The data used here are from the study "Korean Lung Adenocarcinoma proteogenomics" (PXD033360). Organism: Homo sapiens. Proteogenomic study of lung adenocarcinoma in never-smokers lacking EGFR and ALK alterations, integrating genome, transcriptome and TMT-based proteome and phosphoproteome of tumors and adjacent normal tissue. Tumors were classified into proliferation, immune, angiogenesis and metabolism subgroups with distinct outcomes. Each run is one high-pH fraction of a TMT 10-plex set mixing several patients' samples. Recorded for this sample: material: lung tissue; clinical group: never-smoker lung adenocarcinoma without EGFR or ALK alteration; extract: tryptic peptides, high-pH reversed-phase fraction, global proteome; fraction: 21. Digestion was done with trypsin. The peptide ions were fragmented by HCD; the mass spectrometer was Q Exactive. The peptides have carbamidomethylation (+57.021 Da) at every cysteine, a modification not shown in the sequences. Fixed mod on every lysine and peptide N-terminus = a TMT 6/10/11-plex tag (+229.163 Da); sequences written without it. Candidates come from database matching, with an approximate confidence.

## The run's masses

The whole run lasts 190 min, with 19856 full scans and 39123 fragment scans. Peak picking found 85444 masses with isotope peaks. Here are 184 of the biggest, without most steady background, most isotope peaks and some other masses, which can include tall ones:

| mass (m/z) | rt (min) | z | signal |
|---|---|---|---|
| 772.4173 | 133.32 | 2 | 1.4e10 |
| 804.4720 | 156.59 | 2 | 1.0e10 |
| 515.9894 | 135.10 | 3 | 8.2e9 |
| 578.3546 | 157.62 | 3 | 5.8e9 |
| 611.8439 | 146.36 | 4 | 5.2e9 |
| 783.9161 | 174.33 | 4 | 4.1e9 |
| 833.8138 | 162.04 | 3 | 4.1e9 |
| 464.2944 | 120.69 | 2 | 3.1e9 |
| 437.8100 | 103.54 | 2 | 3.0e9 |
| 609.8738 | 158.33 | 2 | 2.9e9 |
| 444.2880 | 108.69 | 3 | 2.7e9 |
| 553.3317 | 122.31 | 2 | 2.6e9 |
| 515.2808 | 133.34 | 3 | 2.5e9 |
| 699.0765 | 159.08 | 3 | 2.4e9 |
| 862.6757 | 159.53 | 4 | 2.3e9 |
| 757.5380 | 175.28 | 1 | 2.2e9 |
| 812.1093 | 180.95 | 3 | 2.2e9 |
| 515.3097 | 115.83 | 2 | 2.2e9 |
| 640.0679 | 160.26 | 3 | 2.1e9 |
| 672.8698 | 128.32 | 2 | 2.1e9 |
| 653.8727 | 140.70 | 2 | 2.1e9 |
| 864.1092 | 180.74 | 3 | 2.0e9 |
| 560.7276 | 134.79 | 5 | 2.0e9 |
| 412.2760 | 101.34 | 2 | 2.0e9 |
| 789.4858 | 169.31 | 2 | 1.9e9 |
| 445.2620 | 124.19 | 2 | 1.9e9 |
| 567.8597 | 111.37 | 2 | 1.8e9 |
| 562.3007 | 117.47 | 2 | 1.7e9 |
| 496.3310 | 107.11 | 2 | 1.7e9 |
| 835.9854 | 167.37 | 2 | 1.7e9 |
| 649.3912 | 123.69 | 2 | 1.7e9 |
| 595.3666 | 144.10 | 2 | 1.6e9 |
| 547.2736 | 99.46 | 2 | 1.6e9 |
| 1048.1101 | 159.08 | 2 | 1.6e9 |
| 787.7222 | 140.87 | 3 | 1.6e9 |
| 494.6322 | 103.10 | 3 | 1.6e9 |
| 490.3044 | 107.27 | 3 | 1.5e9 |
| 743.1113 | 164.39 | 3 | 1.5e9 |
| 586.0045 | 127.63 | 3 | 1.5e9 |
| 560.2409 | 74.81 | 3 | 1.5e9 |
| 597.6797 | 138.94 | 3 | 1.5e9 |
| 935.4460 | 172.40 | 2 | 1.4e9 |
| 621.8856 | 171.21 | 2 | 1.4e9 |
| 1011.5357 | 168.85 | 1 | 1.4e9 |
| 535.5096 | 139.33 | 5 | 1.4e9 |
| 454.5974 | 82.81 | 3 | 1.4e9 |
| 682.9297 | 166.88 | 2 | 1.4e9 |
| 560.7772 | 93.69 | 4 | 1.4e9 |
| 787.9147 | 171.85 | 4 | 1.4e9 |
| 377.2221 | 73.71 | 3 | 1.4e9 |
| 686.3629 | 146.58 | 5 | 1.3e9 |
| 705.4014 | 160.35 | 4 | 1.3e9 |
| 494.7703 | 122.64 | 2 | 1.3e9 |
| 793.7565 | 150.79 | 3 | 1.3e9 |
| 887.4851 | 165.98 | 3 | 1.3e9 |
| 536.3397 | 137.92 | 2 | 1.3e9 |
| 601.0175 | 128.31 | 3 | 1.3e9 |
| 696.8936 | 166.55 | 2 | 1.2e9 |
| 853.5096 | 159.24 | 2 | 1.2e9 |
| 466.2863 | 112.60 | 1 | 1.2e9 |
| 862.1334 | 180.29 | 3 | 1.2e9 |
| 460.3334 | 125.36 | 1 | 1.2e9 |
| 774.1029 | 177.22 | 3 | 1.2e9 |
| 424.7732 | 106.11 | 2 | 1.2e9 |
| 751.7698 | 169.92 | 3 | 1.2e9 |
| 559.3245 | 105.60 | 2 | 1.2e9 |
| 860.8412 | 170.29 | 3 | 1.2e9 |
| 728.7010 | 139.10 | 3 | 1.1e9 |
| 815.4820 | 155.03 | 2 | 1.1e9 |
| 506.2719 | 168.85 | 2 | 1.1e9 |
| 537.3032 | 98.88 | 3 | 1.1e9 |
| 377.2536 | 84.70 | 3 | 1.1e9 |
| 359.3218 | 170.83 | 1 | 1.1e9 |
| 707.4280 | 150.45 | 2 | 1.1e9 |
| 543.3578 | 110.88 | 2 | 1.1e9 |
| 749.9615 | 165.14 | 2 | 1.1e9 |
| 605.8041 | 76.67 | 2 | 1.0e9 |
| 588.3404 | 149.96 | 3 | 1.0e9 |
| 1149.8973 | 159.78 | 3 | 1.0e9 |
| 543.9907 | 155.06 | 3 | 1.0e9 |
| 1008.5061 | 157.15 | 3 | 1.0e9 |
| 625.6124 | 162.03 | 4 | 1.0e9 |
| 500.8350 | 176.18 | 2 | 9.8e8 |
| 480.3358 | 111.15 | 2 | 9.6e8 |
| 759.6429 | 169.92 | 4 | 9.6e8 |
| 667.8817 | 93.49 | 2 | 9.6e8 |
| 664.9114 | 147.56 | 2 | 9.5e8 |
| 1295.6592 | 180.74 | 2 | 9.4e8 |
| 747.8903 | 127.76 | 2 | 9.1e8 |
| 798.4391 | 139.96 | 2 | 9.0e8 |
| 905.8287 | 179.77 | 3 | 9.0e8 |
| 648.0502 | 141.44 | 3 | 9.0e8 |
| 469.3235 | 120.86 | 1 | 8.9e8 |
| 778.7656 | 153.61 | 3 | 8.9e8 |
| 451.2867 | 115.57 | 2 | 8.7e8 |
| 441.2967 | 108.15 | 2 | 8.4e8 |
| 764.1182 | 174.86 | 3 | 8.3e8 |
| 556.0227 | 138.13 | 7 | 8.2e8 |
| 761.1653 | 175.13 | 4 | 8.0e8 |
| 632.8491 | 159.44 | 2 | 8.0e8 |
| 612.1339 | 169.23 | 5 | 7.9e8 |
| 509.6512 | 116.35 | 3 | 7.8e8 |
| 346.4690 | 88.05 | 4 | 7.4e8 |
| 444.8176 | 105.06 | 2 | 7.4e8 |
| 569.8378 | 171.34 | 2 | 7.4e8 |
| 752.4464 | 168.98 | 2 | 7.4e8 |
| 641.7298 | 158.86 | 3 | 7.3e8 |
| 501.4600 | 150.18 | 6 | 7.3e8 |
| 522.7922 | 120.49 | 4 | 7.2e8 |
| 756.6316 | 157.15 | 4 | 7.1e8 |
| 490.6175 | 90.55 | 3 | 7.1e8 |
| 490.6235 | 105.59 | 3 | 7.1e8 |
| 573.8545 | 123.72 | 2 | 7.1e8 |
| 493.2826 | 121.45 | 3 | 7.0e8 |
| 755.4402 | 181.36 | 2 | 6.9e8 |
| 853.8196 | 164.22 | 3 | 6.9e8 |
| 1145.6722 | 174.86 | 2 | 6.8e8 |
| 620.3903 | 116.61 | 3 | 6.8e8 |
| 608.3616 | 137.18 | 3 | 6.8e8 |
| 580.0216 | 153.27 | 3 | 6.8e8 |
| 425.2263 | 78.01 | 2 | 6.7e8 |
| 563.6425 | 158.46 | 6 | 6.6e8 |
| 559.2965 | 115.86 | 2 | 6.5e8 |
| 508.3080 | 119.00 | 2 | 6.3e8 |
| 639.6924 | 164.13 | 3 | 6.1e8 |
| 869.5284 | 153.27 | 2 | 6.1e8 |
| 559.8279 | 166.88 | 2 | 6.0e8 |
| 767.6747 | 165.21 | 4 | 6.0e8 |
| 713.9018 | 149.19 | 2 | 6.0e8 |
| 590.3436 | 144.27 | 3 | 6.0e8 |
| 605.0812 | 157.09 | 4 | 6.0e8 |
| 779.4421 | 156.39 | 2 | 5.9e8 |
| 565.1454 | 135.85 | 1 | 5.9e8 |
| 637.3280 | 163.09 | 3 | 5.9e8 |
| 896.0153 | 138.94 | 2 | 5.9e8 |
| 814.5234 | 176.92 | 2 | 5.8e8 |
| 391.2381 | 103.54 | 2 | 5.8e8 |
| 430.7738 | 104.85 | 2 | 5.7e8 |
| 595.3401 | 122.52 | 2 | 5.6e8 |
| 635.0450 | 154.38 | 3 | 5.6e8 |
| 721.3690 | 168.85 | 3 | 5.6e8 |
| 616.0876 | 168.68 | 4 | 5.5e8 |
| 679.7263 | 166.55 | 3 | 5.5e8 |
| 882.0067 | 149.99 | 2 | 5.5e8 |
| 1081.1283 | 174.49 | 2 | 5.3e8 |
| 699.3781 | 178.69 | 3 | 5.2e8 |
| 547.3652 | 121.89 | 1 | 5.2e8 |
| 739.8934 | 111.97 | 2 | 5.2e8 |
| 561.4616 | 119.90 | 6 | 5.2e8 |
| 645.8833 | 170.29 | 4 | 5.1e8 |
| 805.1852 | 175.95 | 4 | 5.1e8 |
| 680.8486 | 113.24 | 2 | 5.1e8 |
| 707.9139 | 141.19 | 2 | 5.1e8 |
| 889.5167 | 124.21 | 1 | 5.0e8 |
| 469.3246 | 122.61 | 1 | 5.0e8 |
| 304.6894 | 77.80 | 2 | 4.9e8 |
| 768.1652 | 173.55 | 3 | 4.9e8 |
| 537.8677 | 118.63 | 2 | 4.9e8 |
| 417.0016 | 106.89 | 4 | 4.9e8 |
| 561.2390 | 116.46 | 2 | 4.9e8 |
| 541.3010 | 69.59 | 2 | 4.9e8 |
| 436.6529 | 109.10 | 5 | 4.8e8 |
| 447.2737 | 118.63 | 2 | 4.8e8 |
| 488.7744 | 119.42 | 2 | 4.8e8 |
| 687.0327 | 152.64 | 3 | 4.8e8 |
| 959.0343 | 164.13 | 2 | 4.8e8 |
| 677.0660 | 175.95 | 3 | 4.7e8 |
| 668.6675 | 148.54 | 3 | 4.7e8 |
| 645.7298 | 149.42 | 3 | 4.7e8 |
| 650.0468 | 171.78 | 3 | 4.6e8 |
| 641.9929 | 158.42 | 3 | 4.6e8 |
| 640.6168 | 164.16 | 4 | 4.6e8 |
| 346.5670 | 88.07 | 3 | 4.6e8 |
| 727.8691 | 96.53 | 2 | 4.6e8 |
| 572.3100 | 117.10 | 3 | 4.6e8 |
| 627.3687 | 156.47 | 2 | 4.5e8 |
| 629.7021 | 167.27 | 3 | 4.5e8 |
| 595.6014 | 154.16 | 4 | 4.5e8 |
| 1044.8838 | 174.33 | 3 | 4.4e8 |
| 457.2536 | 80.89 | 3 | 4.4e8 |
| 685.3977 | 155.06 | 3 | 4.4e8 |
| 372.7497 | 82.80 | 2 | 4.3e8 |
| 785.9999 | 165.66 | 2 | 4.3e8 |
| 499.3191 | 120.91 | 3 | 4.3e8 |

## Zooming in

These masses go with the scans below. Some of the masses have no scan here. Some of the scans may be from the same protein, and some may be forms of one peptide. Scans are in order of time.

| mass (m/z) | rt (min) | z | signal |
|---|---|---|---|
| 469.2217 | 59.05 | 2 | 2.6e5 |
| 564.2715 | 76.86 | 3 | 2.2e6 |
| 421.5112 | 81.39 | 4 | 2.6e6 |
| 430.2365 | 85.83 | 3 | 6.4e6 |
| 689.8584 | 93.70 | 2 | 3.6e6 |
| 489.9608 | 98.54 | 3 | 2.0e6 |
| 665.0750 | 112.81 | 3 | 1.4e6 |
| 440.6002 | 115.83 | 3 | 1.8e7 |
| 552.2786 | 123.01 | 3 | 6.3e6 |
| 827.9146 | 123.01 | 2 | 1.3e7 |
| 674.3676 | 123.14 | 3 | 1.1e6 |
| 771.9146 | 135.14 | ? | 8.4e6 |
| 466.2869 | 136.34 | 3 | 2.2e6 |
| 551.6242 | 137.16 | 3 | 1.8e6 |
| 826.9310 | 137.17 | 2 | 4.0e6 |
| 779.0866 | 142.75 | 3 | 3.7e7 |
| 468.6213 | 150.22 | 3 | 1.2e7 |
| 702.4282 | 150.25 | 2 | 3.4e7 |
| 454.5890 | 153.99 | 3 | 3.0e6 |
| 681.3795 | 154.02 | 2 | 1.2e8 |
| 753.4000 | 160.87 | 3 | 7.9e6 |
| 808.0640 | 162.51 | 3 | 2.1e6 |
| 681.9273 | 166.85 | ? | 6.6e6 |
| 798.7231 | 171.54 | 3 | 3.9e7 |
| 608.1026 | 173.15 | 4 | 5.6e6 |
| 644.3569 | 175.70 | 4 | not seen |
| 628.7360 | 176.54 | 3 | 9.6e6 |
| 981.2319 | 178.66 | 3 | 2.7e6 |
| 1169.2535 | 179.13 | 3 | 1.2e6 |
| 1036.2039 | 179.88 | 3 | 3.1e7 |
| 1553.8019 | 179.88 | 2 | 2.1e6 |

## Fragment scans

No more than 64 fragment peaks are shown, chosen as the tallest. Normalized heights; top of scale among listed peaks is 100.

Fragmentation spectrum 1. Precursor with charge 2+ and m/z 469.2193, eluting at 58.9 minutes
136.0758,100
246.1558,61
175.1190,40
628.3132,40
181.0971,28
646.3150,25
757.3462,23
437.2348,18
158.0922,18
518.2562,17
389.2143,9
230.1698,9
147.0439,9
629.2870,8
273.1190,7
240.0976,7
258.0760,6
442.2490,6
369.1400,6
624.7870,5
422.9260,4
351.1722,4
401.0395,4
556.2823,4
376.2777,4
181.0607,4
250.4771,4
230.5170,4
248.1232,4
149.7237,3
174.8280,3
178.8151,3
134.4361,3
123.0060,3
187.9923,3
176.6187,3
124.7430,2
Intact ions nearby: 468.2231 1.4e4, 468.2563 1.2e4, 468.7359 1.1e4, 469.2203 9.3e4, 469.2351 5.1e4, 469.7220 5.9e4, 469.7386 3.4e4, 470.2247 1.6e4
Assignments: nothing assigned
Ranked matches: no reliable match

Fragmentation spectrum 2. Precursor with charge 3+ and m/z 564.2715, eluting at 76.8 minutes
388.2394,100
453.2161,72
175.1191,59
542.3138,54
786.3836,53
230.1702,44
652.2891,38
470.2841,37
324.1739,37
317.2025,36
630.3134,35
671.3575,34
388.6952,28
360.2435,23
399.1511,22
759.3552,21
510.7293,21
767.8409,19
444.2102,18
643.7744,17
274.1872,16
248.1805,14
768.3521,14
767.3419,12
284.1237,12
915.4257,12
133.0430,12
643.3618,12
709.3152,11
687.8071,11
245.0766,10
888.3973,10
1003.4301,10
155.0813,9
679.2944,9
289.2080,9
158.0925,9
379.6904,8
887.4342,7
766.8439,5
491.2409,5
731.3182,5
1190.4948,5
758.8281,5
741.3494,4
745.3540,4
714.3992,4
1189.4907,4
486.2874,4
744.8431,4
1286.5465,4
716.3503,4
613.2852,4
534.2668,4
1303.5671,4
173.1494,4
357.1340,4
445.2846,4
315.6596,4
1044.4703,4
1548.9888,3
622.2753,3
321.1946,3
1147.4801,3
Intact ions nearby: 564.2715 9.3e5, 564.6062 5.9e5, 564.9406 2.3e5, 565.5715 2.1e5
Assignments:
133.04  immonium C(cam)
155.08  int. PG
158.09  y1-NH3+
175.12  y1+
230.17  whole tag
245.08  int. ED
274.19  y2+
284.12  int. PGE
289.21  a1+
315.66  y5-NH3++
317.20  b1+
324.17  y5++
360.24  a2+
379.69  y6-H2O++
388.24  b2+
388.70  y6++
399.15  int. PGED
444.21  y7-H2O++
453.22  y7++
470.28  y4-NH3+
510.73  y8++
542.31  b4+
630.31  y5-NH3+
643.36  a5+
643.77  y11-NH3++
652.29  y11++
671.36  b5+
679.29  y12-NH3++
687.81  y12++
709.32  b11++
759.36  y6-NH3+
786.38  b6+
887.43  a7+
888.40  y7-NH3+
915.43  b7+
1003.43  y8-NH3+
1044.47  b8+
1189.49  y10-NH3+
1190.49  y10-NH3+ M+1
1286.55  y11-NH3+
1303.57  y11+
Ranked matches:
* SAPGEDEECGRVR, 99%
Source protein: Sortilin (SORT1, Q99523)

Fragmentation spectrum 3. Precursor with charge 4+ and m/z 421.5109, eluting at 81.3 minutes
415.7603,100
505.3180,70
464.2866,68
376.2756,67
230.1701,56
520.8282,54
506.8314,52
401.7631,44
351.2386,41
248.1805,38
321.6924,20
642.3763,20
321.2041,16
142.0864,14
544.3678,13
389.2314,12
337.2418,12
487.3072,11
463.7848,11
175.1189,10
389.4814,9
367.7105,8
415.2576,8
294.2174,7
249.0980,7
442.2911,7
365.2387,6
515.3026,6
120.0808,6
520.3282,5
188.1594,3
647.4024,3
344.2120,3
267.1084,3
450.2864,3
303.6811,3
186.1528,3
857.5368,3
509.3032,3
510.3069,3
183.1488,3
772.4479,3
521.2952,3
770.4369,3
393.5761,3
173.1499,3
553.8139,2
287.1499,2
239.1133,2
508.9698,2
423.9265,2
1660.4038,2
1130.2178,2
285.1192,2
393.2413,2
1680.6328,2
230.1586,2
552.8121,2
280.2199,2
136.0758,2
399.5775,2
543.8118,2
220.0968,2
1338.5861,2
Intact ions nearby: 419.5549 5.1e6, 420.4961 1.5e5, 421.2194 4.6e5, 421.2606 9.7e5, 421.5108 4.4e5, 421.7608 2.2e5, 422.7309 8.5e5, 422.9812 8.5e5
Assignments:
230.17  whole tag
239.11  int. HE-CO
249.10  int. HE-H2O
267.11  int. HE
294.22  b1++
321.69  y3++
351.24  b2++
376.28  y1+
393.24  b6+++
393.58  b6+++ M+1
415.76  b3++
464.29  b4++
487.31  y2-H2O+
505.32  y2+
520.83  b5++
642.38  y3+
Ranked matches:
* KNEPLHEK picked at isotope +1, 99%
Source protein: Leiomodin-1 (LMOD1, P29536)

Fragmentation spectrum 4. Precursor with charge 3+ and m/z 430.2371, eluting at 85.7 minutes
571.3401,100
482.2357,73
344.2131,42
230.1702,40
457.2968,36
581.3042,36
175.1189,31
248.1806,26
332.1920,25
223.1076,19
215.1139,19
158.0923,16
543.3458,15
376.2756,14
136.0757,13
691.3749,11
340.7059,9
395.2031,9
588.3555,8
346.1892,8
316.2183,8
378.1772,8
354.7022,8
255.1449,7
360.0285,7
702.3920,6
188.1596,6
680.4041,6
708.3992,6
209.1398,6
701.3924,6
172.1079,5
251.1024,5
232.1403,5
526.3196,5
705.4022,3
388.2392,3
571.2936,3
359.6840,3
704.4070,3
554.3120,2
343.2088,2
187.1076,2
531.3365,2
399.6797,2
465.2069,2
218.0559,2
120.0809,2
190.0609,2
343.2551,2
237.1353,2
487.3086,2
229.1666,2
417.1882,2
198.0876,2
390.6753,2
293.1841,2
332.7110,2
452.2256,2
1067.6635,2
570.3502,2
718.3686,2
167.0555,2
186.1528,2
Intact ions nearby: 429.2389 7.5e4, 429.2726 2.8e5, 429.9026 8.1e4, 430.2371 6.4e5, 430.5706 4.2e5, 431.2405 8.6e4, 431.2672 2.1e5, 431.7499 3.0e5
Assignments:
136.08  immonium Y
158.09  y1-NH3+
175.12  y1+
187.11  int. VS
209.14  int. HV-CO
215.11  y2-NH3+
223.11  int. SY-CO
230.17  whole tag
232.14  y2+
237.14  int. HV
251.10  int. SY
316.22  a1+
344.21  b1+
346.19  b4-NH3++
354.70  b4++
359.68  y6++
378.18  y3-NH3+
395.20  y3+
457.30  b2+
465.21  y4-NH3+
482.24  y4+
543.35  a3+
554.31  b3-NH3+
571.34  b3+
581.30  y5+
680.40  a4+
691.37  b4-NH3+
708.40  b4+
718.37  y6+
Ranked matches:
* NLNHVSYGR, 99%
Source protein: Glutamate dehydrogenase 1, mitochondrial (GLUD1, P00367) (or a close relative)

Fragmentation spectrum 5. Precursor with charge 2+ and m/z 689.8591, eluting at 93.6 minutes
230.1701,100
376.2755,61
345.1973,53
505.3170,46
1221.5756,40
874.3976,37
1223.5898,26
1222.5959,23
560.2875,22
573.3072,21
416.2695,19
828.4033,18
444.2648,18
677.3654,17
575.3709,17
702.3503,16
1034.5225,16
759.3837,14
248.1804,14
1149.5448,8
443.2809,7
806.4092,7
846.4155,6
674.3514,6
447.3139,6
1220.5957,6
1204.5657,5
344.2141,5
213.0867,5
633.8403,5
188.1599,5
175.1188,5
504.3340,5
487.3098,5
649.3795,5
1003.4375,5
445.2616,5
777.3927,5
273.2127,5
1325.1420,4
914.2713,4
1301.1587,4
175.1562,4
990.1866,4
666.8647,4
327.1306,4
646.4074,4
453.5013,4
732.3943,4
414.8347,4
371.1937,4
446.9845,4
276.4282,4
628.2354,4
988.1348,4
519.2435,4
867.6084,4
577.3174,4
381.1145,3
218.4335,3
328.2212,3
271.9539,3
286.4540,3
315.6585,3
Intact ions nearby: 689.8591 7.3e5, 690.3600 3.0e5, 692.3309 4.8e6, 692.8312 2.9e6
Assignments:
230.17  whole tag
345.20  b1+
376.28  y1+
416.27  a2+
444.26  b2+
487.31  y2-H2O+
505.32  y2+
573.31  b3+
674.35  a4+
677.37  y4+
702.35  b4+
806.41  y5+
874.40  b6+
1003.44  b7+
1034.52  y7+
Ranked matches:
* DVEEGDEK, 99%
Source protein: Ribosome maturation protein SBDS (SBDS, Q9Y3A5)

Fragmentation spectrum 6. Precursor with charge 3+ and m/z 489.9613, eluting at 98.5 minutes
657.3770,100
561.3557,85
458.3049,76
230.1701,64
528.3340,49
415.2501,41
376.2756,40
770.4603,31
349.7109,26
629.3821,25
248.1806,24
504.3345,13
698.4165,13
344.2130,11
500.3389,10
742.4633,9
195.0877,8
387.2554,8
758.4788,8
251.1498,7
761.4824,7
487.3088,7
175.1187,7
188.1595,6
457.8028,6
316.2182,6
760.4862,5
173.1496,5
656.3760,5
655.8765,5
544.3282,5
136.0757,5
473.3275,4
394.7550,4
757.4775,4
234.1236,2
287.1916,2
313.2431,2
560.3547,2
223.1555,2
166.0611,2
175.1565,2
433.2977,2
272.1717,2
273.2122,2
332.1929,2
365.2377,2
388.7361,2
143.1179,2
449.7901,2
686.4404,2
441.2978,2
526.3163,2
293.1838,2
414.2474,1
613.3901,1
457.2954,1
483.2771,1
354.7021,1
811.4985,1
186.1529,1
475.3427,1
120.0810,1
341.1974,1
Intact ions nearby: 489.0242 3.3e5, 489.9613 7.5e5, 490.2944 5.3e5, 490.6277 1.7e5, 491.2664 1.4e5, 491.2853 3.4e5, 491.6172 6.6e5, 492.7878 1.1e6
Assignments:
195.09  int. HG
223.16  int. LH-CO
230.17  whole tag
251.15  int. LH
287.19  b1+
316.22  a2+
341.20  y4-NH3++
344.21  b2+
349.71  y4++
376.28  y1+
387.26  a3+
415.25  b3+
487.31  y2-NH3+
500.34  a4+
504.33  y2+
528.33  b4+
544.33  y3-NH3+
561.36  y3+
629.38  a5+
657.38  b5+
698.42  y4+
742.46  a6+
770.46  b6+
811.50  y5+
Ranked matches:
* GGALELHGQK, 99%
Source protein: Cell migration-inducing and hyaluronan-binding protein (CEMIP, Q8WUJ3)

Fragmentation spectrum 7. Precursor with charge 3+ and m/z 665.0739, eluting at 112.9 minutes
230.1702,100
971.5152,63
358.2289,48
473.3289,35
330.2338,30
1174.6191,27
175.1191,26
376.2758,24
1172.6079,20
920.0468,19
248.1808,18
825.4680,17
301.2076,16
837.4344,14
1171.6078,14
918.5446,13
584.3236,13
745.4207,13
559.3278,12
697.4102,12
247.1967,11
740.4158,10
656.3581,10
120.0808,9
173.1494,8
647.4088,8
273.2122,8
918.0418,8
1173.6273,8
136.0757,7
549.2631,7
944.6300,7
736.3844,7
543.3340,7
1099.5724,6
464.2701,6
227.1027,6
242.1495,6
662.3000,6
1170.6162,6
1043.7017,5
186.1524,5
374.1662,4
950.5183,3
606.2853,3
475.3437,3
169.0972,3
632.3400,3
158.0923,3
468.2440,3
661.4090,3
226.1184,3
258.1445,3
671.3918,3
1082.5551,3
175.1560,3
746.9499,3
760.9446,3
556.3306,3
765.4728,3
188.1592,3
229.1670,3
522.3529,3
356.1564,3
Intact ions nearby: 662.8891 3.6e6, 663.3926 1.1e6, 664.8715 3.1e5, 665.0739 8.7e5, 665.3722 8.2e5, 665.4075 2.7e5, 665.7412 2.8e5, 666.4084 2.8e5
Assignments:
136.08  immonium Y
230.17  whole tag
273.21  a1+
301.21  b1+
376.28  y1+
464.27  b2+
473.33  y2+
522.35  y5++
736.38  b6+
760.94  b11++
765.47  y11++
837.43  b7+
944.63  y4+
950.52  b8+
1043.70  y5+
Ranked matches:
* AYGGSATIVNKPK, 99%
Source protein: Transmembrane and coiled-coil domain protein 3 (TMCC3, Q9ULS5)

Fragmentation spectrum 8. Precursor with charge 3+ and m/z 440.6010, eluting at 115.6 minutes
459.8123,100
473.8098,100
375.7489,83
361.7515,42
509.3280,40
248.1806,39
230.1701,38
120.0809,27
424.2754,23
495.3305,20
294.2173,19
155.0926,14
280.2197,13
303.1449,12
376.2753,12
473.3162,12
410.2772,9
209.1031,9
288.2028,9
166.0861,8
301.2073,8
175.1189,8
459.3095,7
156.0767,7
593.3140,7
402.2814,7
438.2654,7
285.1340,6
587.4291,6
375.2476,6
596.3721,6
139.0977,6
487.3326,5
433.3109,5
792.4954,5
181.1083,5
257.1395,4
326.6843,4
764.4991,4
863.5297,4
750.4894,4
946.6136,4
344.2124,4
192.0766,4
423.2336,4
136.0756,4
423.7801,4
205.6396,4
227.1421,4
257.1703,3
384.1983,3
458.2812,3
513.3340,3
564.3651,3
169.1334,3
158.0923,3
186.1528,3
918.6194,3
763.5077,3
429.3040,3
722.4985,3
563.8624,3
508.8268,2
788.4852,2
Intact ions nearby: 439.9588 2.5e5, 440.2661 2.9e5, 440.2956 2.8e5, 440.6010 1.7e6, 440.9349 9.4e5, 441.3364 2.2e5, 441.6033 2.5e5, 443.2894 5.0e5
Assignments:
120.08  immonium F
136.08  immonium Y
166.09  y1+
181.11  int. AH-CO
209.10  int. AH
230.17  whole tag
285.13  y2-H2O+
294.22  b1++
303.14  y2+
375.75  b2++
424.28  b3++
473.81  b4++
509.33  b5++
587.43  b1+
722.50  a2+
750.49  b2+
918.62  a4+
946.61  b4+
Ranked matches:
* KYPVAHF, 95%
Source protein: Plasma protease C1 inhibitor (SERPING1, P05155)

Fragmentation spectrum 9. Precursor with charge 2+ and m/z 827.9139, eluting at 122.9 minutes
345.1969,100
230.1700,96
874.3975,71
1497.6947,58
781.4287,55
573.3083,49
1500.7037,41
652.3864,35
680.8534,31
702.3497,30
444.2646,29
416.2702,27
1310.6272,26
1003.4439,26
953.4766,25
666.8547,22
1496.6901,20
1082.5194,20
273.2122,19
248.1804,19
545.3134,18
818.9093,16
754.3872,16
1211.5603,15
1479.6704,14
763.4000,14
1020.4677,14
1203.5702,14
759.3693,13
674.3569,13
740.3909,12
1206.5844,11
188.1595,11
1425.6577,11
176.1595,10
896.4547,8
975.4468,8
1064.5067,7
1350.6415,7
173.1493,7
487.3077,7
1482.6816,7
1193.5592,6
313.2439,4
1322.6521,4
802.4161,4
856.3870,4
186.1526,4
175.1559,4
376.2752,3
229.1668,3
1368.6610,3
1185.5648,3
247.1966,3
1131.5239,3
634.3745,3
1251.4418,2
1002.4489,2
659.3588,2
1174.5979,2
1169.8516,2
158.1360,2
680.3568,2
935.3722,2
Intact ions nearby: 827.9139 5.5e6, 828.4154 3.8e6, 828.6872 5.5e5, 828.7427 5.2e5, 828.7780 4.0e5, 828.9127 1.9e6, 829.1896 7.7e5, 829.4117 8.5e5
Relative to scan 5, the neutral mass is about 276.11 Da heavier. Recurring here: that scan's b1+, b2+, b3+, b4+, b6+ and b7+. Shifted by that mass: scan 5's y1+ to 652.39 (y3+ here), y2+ to 781.43 (y4+ here), y4+ to 953.48 (y6+ here), y5+ to 1082.52 (y7+ here), y7+ to 1310.63 (y9+ here).
Assignments:
230.17  whole tag
345.20  b1+
416.27  a2+
444.26  b2+
487.31  int. EK
545.31  a3+
573.31  b3+
634.37  y3-H2O+
652.39  y3+
659.36  int. GDEK
674.36  a4+
680.85  b8++
702.35  b4+
754.39  b9++
759.37  b5+
781.43  y4+
818.91  prec-H2O++
856.39  b6-H2O+
874.40  b6+
896.45  y5+
953.48  y6+
975.45  a7+
1003.44  b7+
1064.51  y7-H2O+
1082.52  y7+
1193.56  y8-H2O+
1211.56  y8+
1310.63  y9+
Ranked matches:
* DVEEGDEKFE, 99%
Source protein: Ribosome maturation protein SBDS (SBDS, Q9Y3A5)

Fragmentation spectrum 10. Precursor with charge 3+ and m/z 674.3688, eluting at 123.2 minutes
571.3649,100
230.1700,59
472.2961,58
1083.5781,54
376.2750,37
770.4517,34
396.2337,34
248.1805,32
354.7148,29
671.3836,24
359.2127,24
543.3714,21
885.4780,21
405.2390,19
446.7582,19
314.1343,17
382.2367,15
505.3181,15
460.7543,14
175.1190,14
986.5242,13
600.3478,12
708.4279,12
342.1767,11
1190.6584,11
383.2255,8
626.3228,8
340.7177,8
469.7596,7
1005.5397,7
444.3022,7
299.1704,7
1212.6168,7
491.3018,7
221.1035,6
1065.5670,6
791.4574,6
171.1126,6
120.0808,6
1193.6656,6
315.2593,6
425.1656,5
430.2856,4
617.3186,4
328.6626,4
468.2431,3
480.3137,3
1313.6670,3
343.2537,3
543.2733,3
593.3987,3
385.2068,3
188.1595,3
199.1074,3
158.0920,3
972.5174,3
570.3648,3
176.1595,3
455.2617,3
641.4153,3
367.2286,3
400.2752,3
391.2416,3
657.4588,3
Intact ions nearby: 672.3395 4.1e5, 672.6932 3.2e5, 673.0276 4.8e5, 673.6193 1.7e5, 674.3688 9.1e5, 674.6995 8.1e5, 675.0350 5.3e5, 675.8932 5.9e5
Assignments:
158.09  y1-NH3+
171.11  int. VA
175.12  y1+
199.11  int. PT
230.17  whole tag
299.17  int. VAQ
314.13  int. PTD
342.18  y3-NH3+
354.71  b4++
359.21  b1+
396.23  b5-H2O++
405.24  b5++
444.30  a2+
455.26  y4-NH3+
460.75  b6-H2O++
469.76  b6++
472.30  b2+
543.37  a3+
571.36  b3+
600.35  y5+
617.32  b9-H2O++
626.32  b9++
671.38  y6+
708.43  b4+
770.45  y7+
791.46  b5-H2O+
885.48  y8+
986.52  y9+
1065.57  y10-H2O+
1083.58  y10+
1212.62  y11+
1313.67  y12+
Ranked matches:
* ELVHTEPTDVAQLPSR, 99%
Source protein: Twinfilin-2 (TWF2, Q6IBS0)

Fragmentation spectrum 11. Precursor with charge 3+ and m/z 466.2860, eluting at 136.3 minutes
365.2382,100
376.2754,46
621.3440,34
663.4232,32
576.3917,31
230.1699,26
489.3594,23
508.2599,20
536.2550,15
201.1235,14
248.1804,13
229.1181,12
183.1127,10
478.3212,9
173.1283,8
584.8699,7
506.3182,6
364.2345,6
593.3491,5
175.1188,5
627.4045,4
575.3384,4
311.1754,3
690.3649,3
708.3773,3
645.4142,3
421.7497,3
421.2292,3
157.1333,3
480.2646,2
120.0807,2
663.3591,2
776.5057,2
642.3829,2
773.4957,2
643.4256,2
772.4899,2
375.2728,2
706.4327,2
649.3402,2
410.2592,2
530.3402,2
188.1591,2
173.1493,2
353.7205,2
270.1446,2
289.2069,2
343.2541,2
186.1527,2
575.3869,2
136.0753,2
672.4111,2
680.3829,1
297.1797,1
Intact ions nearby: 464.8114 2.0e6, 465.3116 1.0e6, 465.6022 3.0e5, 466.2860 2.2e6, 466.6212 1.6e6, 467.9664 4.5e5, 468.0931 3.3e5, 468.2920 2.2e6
Assignments:
136.08  immonium Y
230.17  whole tag
343.25  b1+
376.28  y1+
489.36  y2+
576.39  y3+
593.35  a3+
621.34  b3+
645.41  y4-H2O+
663.42  y4+
776.51  y5+
Ranked matches:
* LDYLSSLK, 98%
Source protein: Amino acid transporter heavy chain SLC3A2 (SLC3A2, P08195)

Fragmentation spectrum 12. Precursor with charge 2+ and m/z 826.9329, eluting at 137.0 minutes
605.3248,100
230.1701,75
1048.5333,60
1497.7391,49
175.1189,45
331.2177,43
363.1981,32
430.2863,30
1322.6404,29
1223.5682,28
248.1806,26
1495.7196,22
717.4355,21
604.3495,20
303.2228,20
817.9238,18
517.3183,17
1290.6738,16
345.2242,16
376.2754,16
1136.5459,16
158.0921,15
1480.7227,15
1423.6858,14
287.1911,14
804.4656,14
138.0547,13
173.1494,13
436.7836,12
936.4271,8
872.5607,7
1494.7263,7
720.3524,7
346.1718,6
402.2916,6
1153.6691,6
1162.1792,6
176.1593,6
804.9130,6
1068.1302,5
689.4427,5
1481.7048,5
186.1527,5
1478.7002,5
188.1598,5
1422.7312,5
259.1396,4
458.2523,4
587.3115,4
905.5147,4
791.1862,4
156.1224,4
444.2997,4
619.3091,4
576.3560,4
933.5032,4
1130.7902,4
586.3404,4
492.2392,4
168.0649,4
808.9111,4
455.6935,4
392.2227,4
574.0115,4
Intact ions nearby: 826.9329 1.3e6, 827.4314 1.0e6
Assignments:
158.09  y1-NH3+
175.12  y1+
230.17  whole tag
259.14  y2-NH3+
303.22  a1+
331.22  b1+
346.17  y3-NH3+
363.20  y3+
402.29  a2+
430.29  b2+
492.24  y4+
517.32  b3+
576.36  a4+
586.34  b4-H2O+
587.31  y5-H2O+
604.35  b4+
605.32  y5+
689.44  a5+
717.44  b5+
720.35  y6+
804.47  b6+
817.92  prec-H2O++
905.51  a7+
933.50  b7+
936.43  y8+
1048.53  b8+
1136.55  y10+
1223.57  y11+
1322.64  y12+
Ranked matches:
* TVSSLSEDLESTR, 99%
Source protein: Multimerin-1 (MMRN1, Q13201)

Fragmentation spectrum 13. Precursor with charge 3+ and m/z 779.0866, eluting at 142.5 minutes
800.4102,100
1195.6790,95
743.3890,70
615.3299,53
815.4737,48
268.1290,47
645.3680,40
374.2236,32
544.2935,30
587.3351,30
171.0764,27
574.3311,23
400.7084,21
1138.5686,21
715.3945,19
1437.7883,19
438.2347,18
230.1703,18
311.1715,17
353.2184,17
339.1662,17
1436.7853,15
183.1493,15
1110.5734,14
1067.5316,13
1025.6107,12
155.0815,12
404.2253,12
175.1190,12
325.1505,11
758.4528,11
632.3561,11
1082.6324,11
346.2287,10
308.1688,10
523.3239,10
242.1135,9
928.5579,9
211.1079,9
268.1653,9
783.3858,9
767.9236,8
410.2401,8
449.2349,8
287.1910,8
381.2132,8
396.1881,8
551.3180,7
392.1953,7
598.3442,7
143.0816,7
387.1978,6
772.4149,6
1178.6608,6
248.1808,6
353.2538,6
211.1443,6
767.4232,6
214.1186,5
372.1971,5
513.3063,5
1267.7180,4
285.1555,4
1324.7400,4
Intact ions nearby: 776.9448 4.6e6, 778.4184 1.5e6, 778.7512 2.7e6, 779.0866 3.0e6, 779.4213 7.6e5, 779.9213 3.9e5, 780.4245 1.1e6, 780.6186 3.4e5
Assignments: nothing assigned
Ranked matches: no reliable match

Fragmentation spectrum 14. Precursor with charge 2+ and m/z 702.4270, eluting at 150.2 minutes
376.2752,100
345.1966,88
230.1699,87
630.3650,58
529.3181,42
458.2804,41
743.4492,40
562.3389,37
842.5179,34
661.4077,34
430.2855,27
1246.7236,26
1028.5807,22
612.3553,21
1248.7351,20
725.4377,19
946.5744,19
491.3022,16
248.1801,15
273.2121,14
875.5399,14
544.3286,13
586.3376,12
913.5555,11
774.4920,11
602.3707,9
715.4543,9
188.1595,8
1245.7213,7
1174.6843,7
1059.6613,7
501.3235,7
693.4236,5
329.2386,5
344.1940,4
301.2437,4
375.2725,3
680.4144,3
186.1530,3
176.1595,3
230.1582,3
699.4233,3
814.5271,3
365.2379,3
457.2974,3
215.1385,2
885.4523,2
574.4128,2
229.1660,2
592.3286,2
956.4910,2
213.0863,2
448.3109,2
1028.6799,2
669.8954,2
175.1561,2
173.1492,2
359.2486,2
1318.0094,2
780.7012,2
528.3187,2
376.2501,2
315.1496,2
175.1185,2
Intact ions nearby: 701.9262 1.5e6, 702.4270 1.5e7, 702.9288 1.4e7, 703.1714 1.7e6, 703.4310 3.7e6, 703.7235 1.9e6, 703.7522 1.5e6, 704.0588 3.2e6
Assignments:
215.14  int. TI
230.17  whole tag
345.20  b1+
359.25  y1-NH3+
376.28  y1+
430.29  a2+
458.28  b2+
491.30  y2+
501.32  a3+
529.32  b3+
544.33  y3-H2O+
562.34  y3+
602.37  a4+
612.36  b4-H2O+
630.37  b4+
661.41  y4+
693.42  prec-H2O++
715.45  a5+
725.44  b5-H2O+
743.45  b5+
774.49  y5+
814.53  a6+
842.52  b6+
875.54  y6+
913.56  b7+
946.57  y7+
1028.58  b8+
1059.66  y8+
Ranked matches:
* DIATIVADK, 99%
Source protein: Ribosome maturation protein SBDS (SBDS, Q9Y3A5)

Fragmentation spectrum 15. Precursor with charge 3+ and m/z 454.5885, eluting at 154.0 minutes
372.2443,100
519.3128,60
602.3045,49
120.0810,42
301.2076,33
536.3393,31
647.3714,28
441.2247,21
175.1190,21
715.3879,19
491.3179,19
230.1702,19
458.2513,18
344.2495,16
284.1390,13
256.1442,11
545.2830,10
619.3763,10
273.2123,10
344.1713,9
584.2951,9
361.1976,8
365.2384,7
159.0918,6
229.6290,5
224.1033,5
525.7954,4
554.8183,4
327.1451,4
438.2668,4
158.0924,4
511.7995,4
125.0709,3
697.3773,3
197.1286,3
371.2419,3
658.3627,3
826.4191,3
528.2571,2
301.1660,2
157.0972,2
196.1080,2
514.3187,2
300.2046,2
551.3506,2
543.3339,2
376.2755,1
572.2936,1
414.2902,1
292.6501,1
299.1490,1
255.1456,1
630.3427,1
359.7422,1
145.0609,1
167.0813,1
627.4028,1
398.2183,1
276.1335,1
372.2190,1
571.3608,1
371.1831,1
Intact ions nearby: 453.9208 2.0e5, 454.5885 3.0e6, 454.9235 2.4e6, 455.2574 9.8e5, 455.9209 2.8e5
Assignments:
120.08  immonium F
145.06  int. GS
158.09  y1-NH3+
159.09  immonium W
175.12  y1+
229.63  y3++
230.17  whole tag
256.14  int. PW-CO
273.21  a1+
276.13  int. FQ
284.14  int. PW
292.65  y5-H2O++
301.21  b1+
344.17  y2-NH3+
344.25  a2+
361.20  y2+
372.24  b2+
441.22  y3-NH3+
458.25  y3+
491.32  a3+
519.31  b3+
528.26  y4-NH3+
545.28  y4+
584.30  y5-H2O+
602.30  y5+
619.38  a4+
630.34  b4-NH3+
647.37  b4+
697.38  y6-H2O+
715.39  y6+
826.42  y7-NH3+
Ranked matches:
* AAFQLGSPWR, 99%
Source protein: Aldehyde dehydrogenase, mitochondrial (ALDH2, P05091)

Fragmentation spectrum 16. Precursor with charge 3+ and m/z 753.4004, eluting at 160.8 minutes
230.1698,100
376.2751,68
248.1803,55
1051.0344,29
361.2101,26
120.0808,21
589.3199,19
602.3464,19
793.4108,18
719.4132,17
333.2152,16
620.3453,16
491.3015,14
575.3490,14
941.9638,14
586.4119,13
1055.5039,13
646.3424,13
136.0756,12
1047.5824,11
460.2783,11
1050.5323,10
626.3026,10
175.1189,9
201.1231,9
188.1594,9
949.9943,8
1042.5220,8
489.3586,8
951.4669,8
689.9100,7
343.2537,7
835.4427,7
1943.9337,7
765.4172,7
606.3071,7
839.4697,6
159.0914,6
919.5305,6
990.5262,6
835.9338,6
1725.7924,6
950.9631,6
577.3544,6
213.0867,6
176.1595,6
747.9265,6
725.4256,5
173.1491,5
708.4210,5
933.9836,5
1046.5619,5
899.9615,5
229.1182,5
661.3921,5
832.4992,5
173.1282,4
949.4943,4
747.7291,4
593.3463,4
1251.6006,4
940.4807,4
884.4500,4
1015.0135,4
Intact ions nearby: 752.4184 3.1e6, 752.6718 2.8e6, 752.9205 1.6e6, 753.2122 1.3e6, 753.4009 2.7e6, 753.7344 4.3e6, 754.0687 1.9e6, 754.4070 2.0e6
Assignments:
120.08  immonium F
173.13  int. SI-CO
201.12  int. SI
229.12  int. VE
230.17  whole tag
333.22  a1+
361.21  b1+
376.28  y1+
460.28  b2+
491.30  y2+
589.32  b3+
593.35  y9-H2O++
602.35  y9++
606.31  b8++
620.35  y3+
626.30  b9-NH3++
646.34  b4+
719.41  y4+
747.73  prec-NH3+++
765.42  a5+
793.41  b5+
832.50  y5+
835.44  y13++
884.45  b14++
899.96  y14++
919.53  y6+
940.48  b6+
941.96  b15++
949.49  y15++
949.99  y15++ M+1
1047.58  y8+
1055.50  b7+
1251.60  b9-NH3+
Ranked matches:
* MVEGFFDRGASIVEDK, 99%
Source protein: Glutamate dehydrogenase 1, mitochondrial (GLUD1, P00367) (or a close relative)

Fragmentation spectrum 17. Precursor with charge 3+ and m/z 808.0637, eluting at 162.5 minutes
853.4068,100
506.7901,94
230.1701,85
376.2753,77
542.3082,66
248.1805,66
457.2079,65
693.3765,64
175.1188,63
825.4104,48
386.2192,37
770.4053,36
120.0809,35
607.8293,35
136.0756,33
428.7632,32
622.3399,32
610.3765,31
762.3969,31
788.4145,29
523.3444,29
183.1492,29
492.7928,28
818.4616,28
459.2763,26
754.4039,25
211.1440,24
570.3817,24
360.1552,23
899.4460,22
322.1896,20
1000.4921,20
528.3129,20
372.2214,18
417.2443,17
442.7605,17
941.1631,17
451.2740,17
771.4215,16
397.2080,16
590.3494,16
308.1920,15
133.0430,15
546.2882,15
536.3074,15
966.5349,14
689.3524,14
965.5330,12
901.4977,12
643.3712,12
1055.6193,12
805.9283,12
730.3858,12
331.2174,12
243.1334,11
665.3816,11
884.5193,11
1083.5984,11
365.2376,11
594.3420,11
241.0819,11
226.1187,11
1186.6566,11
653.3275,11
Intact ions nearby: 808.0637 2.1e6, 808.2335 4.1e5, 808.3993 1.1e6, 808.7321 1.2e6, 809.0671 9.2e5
Assignments:
120.08  immonium F
133.04  immonium C(cam)
136.08  immonium Y
230.17  whole tag
331.22  b1+
360.16  int. PFD
376.28  y1+
457.21  int. PPFD
459.28  b2+
523.34  y2+
594.34  a3+
610.38  y3+
622.34  b3+
665.38  a4+
693.38  b4+
770.41  y4+
825.41  a5+
853.41  b5+
899.45  y5+
1000.49  y6+
Ranked matches:
* TQYACPPFDLTECSFK, 99%
Source protein: Cation-independent mannose-6-phosphate receptor (IGF2R, P11717)

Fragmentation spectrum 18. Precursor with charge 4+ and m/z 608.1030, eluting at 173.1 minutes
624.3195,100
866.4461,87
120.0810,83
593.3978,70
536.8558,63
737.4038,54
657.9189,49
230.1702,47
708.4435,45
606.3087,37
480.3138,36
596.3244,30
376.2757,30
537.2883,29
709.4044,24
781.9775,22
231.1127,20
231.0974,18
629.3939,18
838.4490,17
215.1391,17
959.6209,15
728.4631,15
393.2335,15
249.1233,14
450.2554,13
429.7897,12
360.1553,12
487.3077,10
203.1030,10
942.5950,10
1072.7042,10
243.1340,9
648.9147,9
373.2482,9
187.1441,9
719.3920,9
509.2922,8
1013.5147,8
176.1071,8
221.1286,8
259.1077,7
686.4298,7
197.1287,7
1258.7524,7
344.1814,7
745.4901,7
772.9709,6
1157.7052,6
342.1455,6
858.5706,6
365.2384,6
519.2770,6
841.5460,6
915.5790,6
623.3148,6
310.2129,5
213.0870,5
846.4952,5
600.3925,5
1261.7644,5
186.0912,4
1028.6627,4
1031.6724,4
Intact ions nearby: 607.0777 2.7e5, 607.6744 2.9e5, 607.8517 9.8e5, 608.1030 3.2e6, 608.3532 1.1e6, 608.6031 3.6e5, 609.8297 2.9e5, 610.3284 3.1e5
Assignments:
120.08  immonium F
187.14  int. LT-CO
197.13  int. LT-H2O
203.10  int. TE-CO
213.09  int. TE-H2O
215.14  int. LT
221.13  int. FT-CO
230.17  whole tag
231.10  int. TE
231.11  int. FT-H2O
243.13  int. LE
249.12  int. FT
344.18  int. TEL
365.24  a1+
373.25  y4++
376.28  y1+
393.23  b1+
429.79  y5++
450.26  b2+
480.31  y6++
509.29  a3+
519.28  b3-H2O+
536.86  y7++
537.29  b3+
593.40  y8++
596.32  a4+
606.31  b4-H2O+
624.32  b4+
629.39  y3-NH3+
648.91  y9-H2O++
657.92  y9++
708.44  y10++
709.40  a5+
719.39  b5-H2O+
728.46  y4-NH3+
737.40  b5+
745.49  y4+
772.97  y11-H2O++
781.98  y11++
838.45  a6+
841.55  y5-NH3+
846.50  y12++
858.57  y5+
866.45  b6+
942.60  y6-NH3+
959.62  y6+
1013.51  b7+
1072.70  y7+
Ranked matches:
* YGSSLEFTELLTLVNRK picked at isotope +1, 99%
Source protein: Caspase-6 (CASP6, P55212)

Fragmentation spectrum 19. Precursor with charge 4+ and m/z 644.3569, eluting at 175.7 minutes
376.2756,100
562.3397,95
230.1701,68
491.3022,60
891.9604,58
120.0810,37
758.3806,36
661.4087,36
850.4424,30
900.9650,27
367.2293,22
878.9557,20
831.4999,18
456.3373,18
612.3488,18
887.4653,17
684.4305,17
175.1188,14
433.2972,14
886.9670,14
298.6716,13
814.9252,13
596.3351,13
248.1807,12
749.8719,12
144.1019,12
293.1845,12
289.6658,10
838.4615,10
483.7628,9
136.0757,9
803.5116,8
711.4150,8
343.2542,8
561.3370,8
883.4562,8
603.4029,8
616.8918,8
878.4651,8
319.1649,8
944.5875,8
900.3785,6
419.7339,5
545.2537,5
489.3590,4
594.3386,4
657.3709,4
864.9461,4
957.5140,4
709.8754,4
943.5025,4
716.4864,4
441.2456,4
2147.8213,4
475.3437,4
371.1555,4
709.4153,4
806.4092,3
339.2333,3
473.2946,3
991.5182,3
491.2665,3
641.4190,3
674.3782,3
Compared with scan 14, this peptide measures about 1170.56 Da heavier. Recurring here: scan 14's y1+, y2+, y3+ and y4+.
Assignments:
120.08  immonium F
230.17  whole tag
289.67  b3-H2O++
298.67  b3++
339.23  a1+
367.23  b1+
376.28  y1+
419.73  b5++
473.29  y2-H2O+
483.76  b6++
491.30  y2+
562.34  y3+
596.34  b3+
661.41  y4+
709.42  b4+
749.87  b10-NH3++
758.38  b10++
806.41  b11-NH3++
814.93  b11++
838.46  b5+
850.44  b12++
891.96  b13-H2O++
900.97  b13++
957.51  b14++
Ranked matches:
* HTQLEQMFRDIATIVADK, 99%
Source protein: Ribosome maturation protein SBDS (SBDS, Q9Y3A5)

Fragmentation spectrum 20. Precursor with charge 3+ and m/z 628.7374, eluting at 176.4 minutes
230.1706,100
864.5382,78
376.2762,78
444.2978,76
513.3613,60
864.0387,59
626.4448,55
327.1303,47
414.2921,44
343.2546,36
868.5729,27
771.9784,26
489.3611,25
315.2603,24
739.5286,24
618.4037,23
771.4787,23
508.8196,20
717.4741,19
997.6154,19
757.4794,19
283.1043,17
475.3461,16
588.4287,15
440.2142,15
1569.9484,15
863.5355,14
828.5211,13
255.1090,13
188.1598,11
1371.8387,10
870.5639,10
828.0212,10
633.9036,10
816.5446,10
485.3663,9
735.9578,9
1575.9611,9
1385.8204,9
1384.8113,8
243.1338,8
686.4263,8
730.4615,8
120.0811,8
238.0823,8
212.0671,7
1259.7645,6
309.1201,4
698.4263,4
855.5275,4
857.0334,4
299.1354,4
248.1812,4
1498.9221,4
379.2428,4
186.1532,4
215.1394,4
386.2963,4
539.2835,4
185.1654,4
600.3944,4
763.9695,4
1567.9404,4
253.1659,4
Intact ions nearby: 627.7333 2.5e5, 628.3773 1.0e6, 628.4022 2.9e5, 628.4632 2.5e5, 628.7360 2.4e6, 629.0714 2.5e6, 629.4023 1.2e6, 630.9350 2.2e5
Assignments:
215.14  int. LE-CO
230.17  whole tag
243.13  int. LE
315.26  a1+
343.25  b1+
376.28  y1+
379.24  y4-NH3++
386.30  a2+
414.29  b2+
444.30  y5++
485.37  a3+
489.36  y2+
508.82  y6++
513.36  b3+
600.39  y3-H2O+
618.40  y3+
626.44  b4+
633.90  b9++
686.43  y9++
698.43  b10++
735.96  y10++
739.53  b5+
757.48  y4-NH3+
771.48  y11++
771.98  y11++ M+1
868.57  b6+
870.56  y5-NH3+
997.62  b7+
1371.84  y9+
Ranked matches:
* LAVILEELREIK, 99%
Source protein: Transmembrane and coiled-coil domain protein 3 (TMCC3, Q9ULS5)

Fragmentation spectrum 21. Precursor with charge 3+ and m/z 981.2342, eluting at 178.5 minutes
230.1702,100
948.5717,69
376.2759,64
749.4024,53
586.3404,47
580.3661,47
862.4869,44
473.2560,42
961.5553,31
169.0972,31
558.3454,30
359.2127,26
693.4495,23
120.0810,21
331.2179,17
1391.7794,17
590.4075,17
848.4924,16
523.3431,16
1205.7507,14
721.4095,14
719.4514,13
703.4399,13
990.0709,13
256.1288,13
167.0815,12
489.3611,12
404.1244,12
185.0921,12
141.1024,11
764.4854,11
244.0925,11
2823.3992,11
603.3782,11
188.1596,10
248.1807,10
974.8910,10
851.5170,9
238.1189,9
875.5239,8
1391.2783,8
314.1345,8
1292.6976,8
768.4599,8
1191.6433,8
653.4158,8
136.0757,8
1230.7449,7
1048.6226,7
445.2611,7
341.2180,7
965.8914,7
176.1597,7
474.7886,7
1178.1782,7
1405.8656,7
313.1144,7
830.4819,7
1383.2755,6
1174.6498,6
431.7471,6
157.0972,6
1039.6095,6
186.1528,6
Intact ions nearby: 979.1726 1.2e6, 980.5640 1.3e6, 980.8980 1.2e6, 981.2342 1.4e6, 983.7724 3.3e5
Assignments:
136.08  immonium Y
230.17  whole tag
331.22  a1+
359.21  b1+
376.28  y1+
445.26  a2+
473.26  b2+
489.36  y2+
558.35  a3+
586.34  b3+
590.41  y3+
603.38  y6++
703.44  y8++
719.45  y4+
721.41  a4+
749.40  b4+
830.48  y5-H2O+
848.49  y5+
862.49  b5+
961.56  b6+
974.89  prec-NH3+++
990.07  y13++
1039.61  y14++
1191.64  b8+
1205.75  y6+
1292.70  b9+
1405.87  y8+
Ranked matches:
* ENLYLVTETLETVKEETLK picked at isotope +2, 99%
Source protein: Gasdermin-B (GSDMB, Q8TAX9)

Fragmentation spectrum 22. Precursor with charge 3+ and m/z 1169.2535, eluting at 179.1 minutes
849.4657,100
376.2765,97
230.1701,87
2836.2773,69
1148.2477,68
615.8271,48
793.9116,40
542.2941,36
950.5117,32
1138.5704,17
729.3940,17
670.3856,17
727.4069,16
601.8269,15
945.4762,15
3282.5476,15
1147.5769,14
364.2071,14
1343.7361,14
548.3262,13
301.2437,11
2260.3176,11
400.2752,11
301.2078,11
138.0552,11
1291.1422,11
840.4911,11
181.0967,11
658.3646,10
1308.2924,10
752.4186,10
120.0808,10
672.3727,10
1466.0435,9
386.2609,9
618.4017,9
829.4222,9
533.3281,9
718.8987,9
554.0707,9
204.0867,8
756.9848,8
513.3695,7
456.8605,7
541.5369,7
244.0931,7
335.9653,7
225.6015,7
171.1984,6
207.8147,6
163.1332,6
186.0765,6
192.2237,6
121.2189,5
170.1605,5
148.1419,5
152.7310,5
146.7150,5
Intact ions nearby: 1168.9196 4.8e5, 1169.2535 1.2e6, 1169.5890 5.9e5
Assignments:
120.08  immonium F
230.17  whole tag
244.09  int. EN
364.21  b5++
376.28  y1+
386.26  b2+
533.33  b3+
542.29  b8++
548.33  y3+
615.83  b9++
670.39  b4+
672.37  b10++
727.41  b5+
729.39  b11++
752.42  y5+
793.91  b12++
829.42  b13++
840.49  b6+
849.47  y6+
945.48  b15-H2O++
950.51  y7+
1138.57  y9+
1343.74  b10+
Ranked matches:
* GVFHGIENFINEASYM(ox)SILGMTPGFGDK, 98%
Source protein: Glutamate dehydrogenase 1, mitochondrial (GLUD1, P00367)

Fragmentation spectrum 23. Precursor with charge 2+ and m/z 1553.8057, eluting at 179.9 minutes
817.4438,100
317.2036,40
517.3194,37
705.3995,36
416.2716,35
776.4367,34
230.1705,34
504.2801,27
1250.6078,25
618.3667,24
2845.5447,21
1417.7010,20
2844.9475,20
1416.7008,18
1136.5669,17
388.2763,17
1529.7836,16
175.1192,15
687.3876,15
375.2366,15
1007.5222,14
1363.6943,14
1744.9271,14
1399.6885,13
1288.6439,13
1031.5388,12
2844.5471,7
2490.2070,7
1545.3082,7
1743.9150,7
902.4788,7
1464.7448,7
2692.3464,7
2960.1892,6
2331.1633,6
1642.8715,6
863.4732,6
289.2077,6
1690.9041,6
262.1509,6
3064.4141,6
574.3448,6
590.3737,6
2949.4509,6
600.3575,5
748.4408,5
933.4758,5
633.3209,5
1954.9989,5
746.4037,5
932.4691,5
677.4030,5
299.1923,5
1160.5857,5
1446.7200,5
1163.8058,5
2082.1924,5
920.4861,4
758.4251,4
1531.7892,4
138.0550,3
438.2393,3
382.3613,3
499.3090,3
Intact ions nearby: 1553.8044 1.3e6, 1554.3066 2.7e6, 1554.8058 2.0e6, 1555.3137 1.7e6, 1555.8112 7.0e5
Assignments:
175.12  y1+
230.17  whole tag
262.15  y2+
289.21  a1+
317.20  b1+
375.24  y3+
388.28  a2+
416.27  b2+
499.31  b3-H2O+
504.28  y4+
517.32  b3+
590.37  a4+
600.36  b4-H2O+
618.37  b4+
633.32  y5+
677.40  a5+
687.39  b5-H2O+
705.40  b5+
746.40  y6+
748.44  a6+
758.43  b6-H2O+
776.44  b6+
817.44  y7+
863.47  b7+
902.48  b8-H2O+
920.49  b8+
932.47  y8+
933.48  y8+ M+1
1007.52  b9+
1031.54  y9+
1136.57  b10+
1160.59  y10+
1250.61  b11+
1288.64  y11+
1363.69  b12+
1416.70  y12+
1417.70  y12+ M+1
1446.72  b13-H2O+
1464.74  b13+
1529.78  y13+
1642.87  y14+
1690.90  b15+
1743.92  y15+
1744.93  y15+ M+1
2331.16  y21+
Ranked matches:
* SVTTSASGSENLTLIQQEVDALEELSR, 99%
Source protein: Golgi pH regulator A (GPR89A, B7ZAQ6)

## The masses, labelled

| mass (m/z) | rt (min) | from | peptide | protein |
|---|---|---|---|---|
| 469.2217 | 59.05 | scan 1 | not assigned | - |
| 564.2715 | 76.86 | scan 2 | SAPGEDEECGRVR | SORT1 |
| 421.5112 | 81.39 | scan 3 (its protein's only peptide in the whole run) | KNEPLHEK picked at isotope +1 | LMOD1 (rests on one peptide) |
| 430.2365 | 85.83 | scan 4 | NLNHVSYGR | GLUD1 (or a close relative) |
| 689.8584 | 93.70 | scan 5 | DVEEGDEK | SBDS |
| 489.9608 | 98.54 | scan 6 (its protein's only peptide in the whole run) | GGALELHGQK | CEMIP (rests on one peptide) |
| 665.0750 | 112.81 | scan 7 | AYGGSATIVNKPK | TMCC3 |
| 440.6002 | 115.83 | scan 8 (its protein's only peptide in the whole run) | KYPVAHF | SERPING1 (rests on one peptide) |
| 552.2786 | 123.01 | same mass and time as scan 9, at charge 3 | DVEEGDEKFE | SBDS |
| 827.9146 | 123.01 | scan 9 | DVEEGDEKFE | SBDS |
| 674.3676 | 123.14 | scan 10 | ELVHTEPTDVAQLPSR | TWF2 |
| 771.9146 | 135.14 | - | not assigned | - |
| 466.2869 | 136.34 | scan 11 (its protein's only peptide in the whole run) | LDYLSSLK | SLC3A2 (rests on one peptide) |
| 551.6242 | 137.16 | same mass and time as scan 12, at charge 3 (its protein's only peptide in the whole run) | TVSSLSEDLESTR | MMRN1 (rests on one peptide) |
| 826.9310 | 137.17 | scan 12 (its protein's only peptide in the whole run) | TVSSLSEDLESTR | MMRN1 (rests on one peptide) |
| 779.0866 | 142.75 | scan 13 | not assigned | - |
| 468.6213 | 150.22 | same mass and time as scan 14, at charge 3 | DIATIVADK | SBDS |
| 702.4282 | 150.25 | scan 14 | DIATIVADK | SBDS |
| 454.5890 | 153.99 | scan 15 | AAFQLGSPWR | ALDH2 |
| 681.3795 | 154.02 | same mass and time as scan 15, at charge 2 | AAFQLGSPWR | ALDH2 |
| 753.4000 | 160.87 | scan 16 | MVEGFFDRGASIVEDK | GLUD1 (or a close relative) |
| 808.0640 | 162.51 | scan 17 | TQYACPPFDLTECSFK | IGF2R |
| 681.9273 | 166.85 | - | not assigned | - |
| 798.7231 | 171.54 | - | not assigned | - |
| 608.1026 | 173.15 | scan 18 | YGSSLEFTELLTLVNRK picked at isotope +1 | CASP6 |
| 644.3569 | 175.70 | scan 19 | HTQLEQMFRDIATIVADK | SBDS |
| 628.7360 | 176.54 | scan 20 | LAVILEELREIK | TMCC3 |
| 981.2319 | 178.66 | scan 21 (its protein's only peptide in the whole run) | ENLYLVTETLETVKEETLK picked at isotope +2 | GSDMB (rests on one peptide) |
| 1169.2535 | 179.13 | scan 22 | GVFHGIENFINEASYM(ox)SILGMTPGFGDK | GLUD1 |
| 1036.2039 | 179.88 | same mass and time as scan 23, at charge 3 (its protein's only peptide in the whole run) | SVTTSASGSENLTLIQQEVDALEELSR | GPR89A (rests on one peptide) |
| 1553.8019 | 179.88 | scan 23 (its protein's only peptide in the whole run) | SVTTSASGSENLTLIQQEVDALEELSR | GPR89A (rests on one peptide) |

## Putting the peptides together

- Scans 4, 16 and 22: 3 peptides of Glutamate dehydrogenase 1, mitochondrial (GLUD1, P00367). These scans cover residues 69-84, 275-302 and 445-453 of its 558 residues. 2 of the peptides could also come from a close relative.
- Scans 5, 9, 14 and 19: 4 peptides of Ribosome maturation protein SBDS (SBDS, Q9Y3A5). These scans cover residues 101-118 and 241-250 of its 250 residues.
- Scans 7 and 20: 2 peptides of Transmembrane and coiled-coil domain protein 3 (TMCC3, Q9ULS5). These scans cover residues 238-250 and 287-298 of its 477 residues.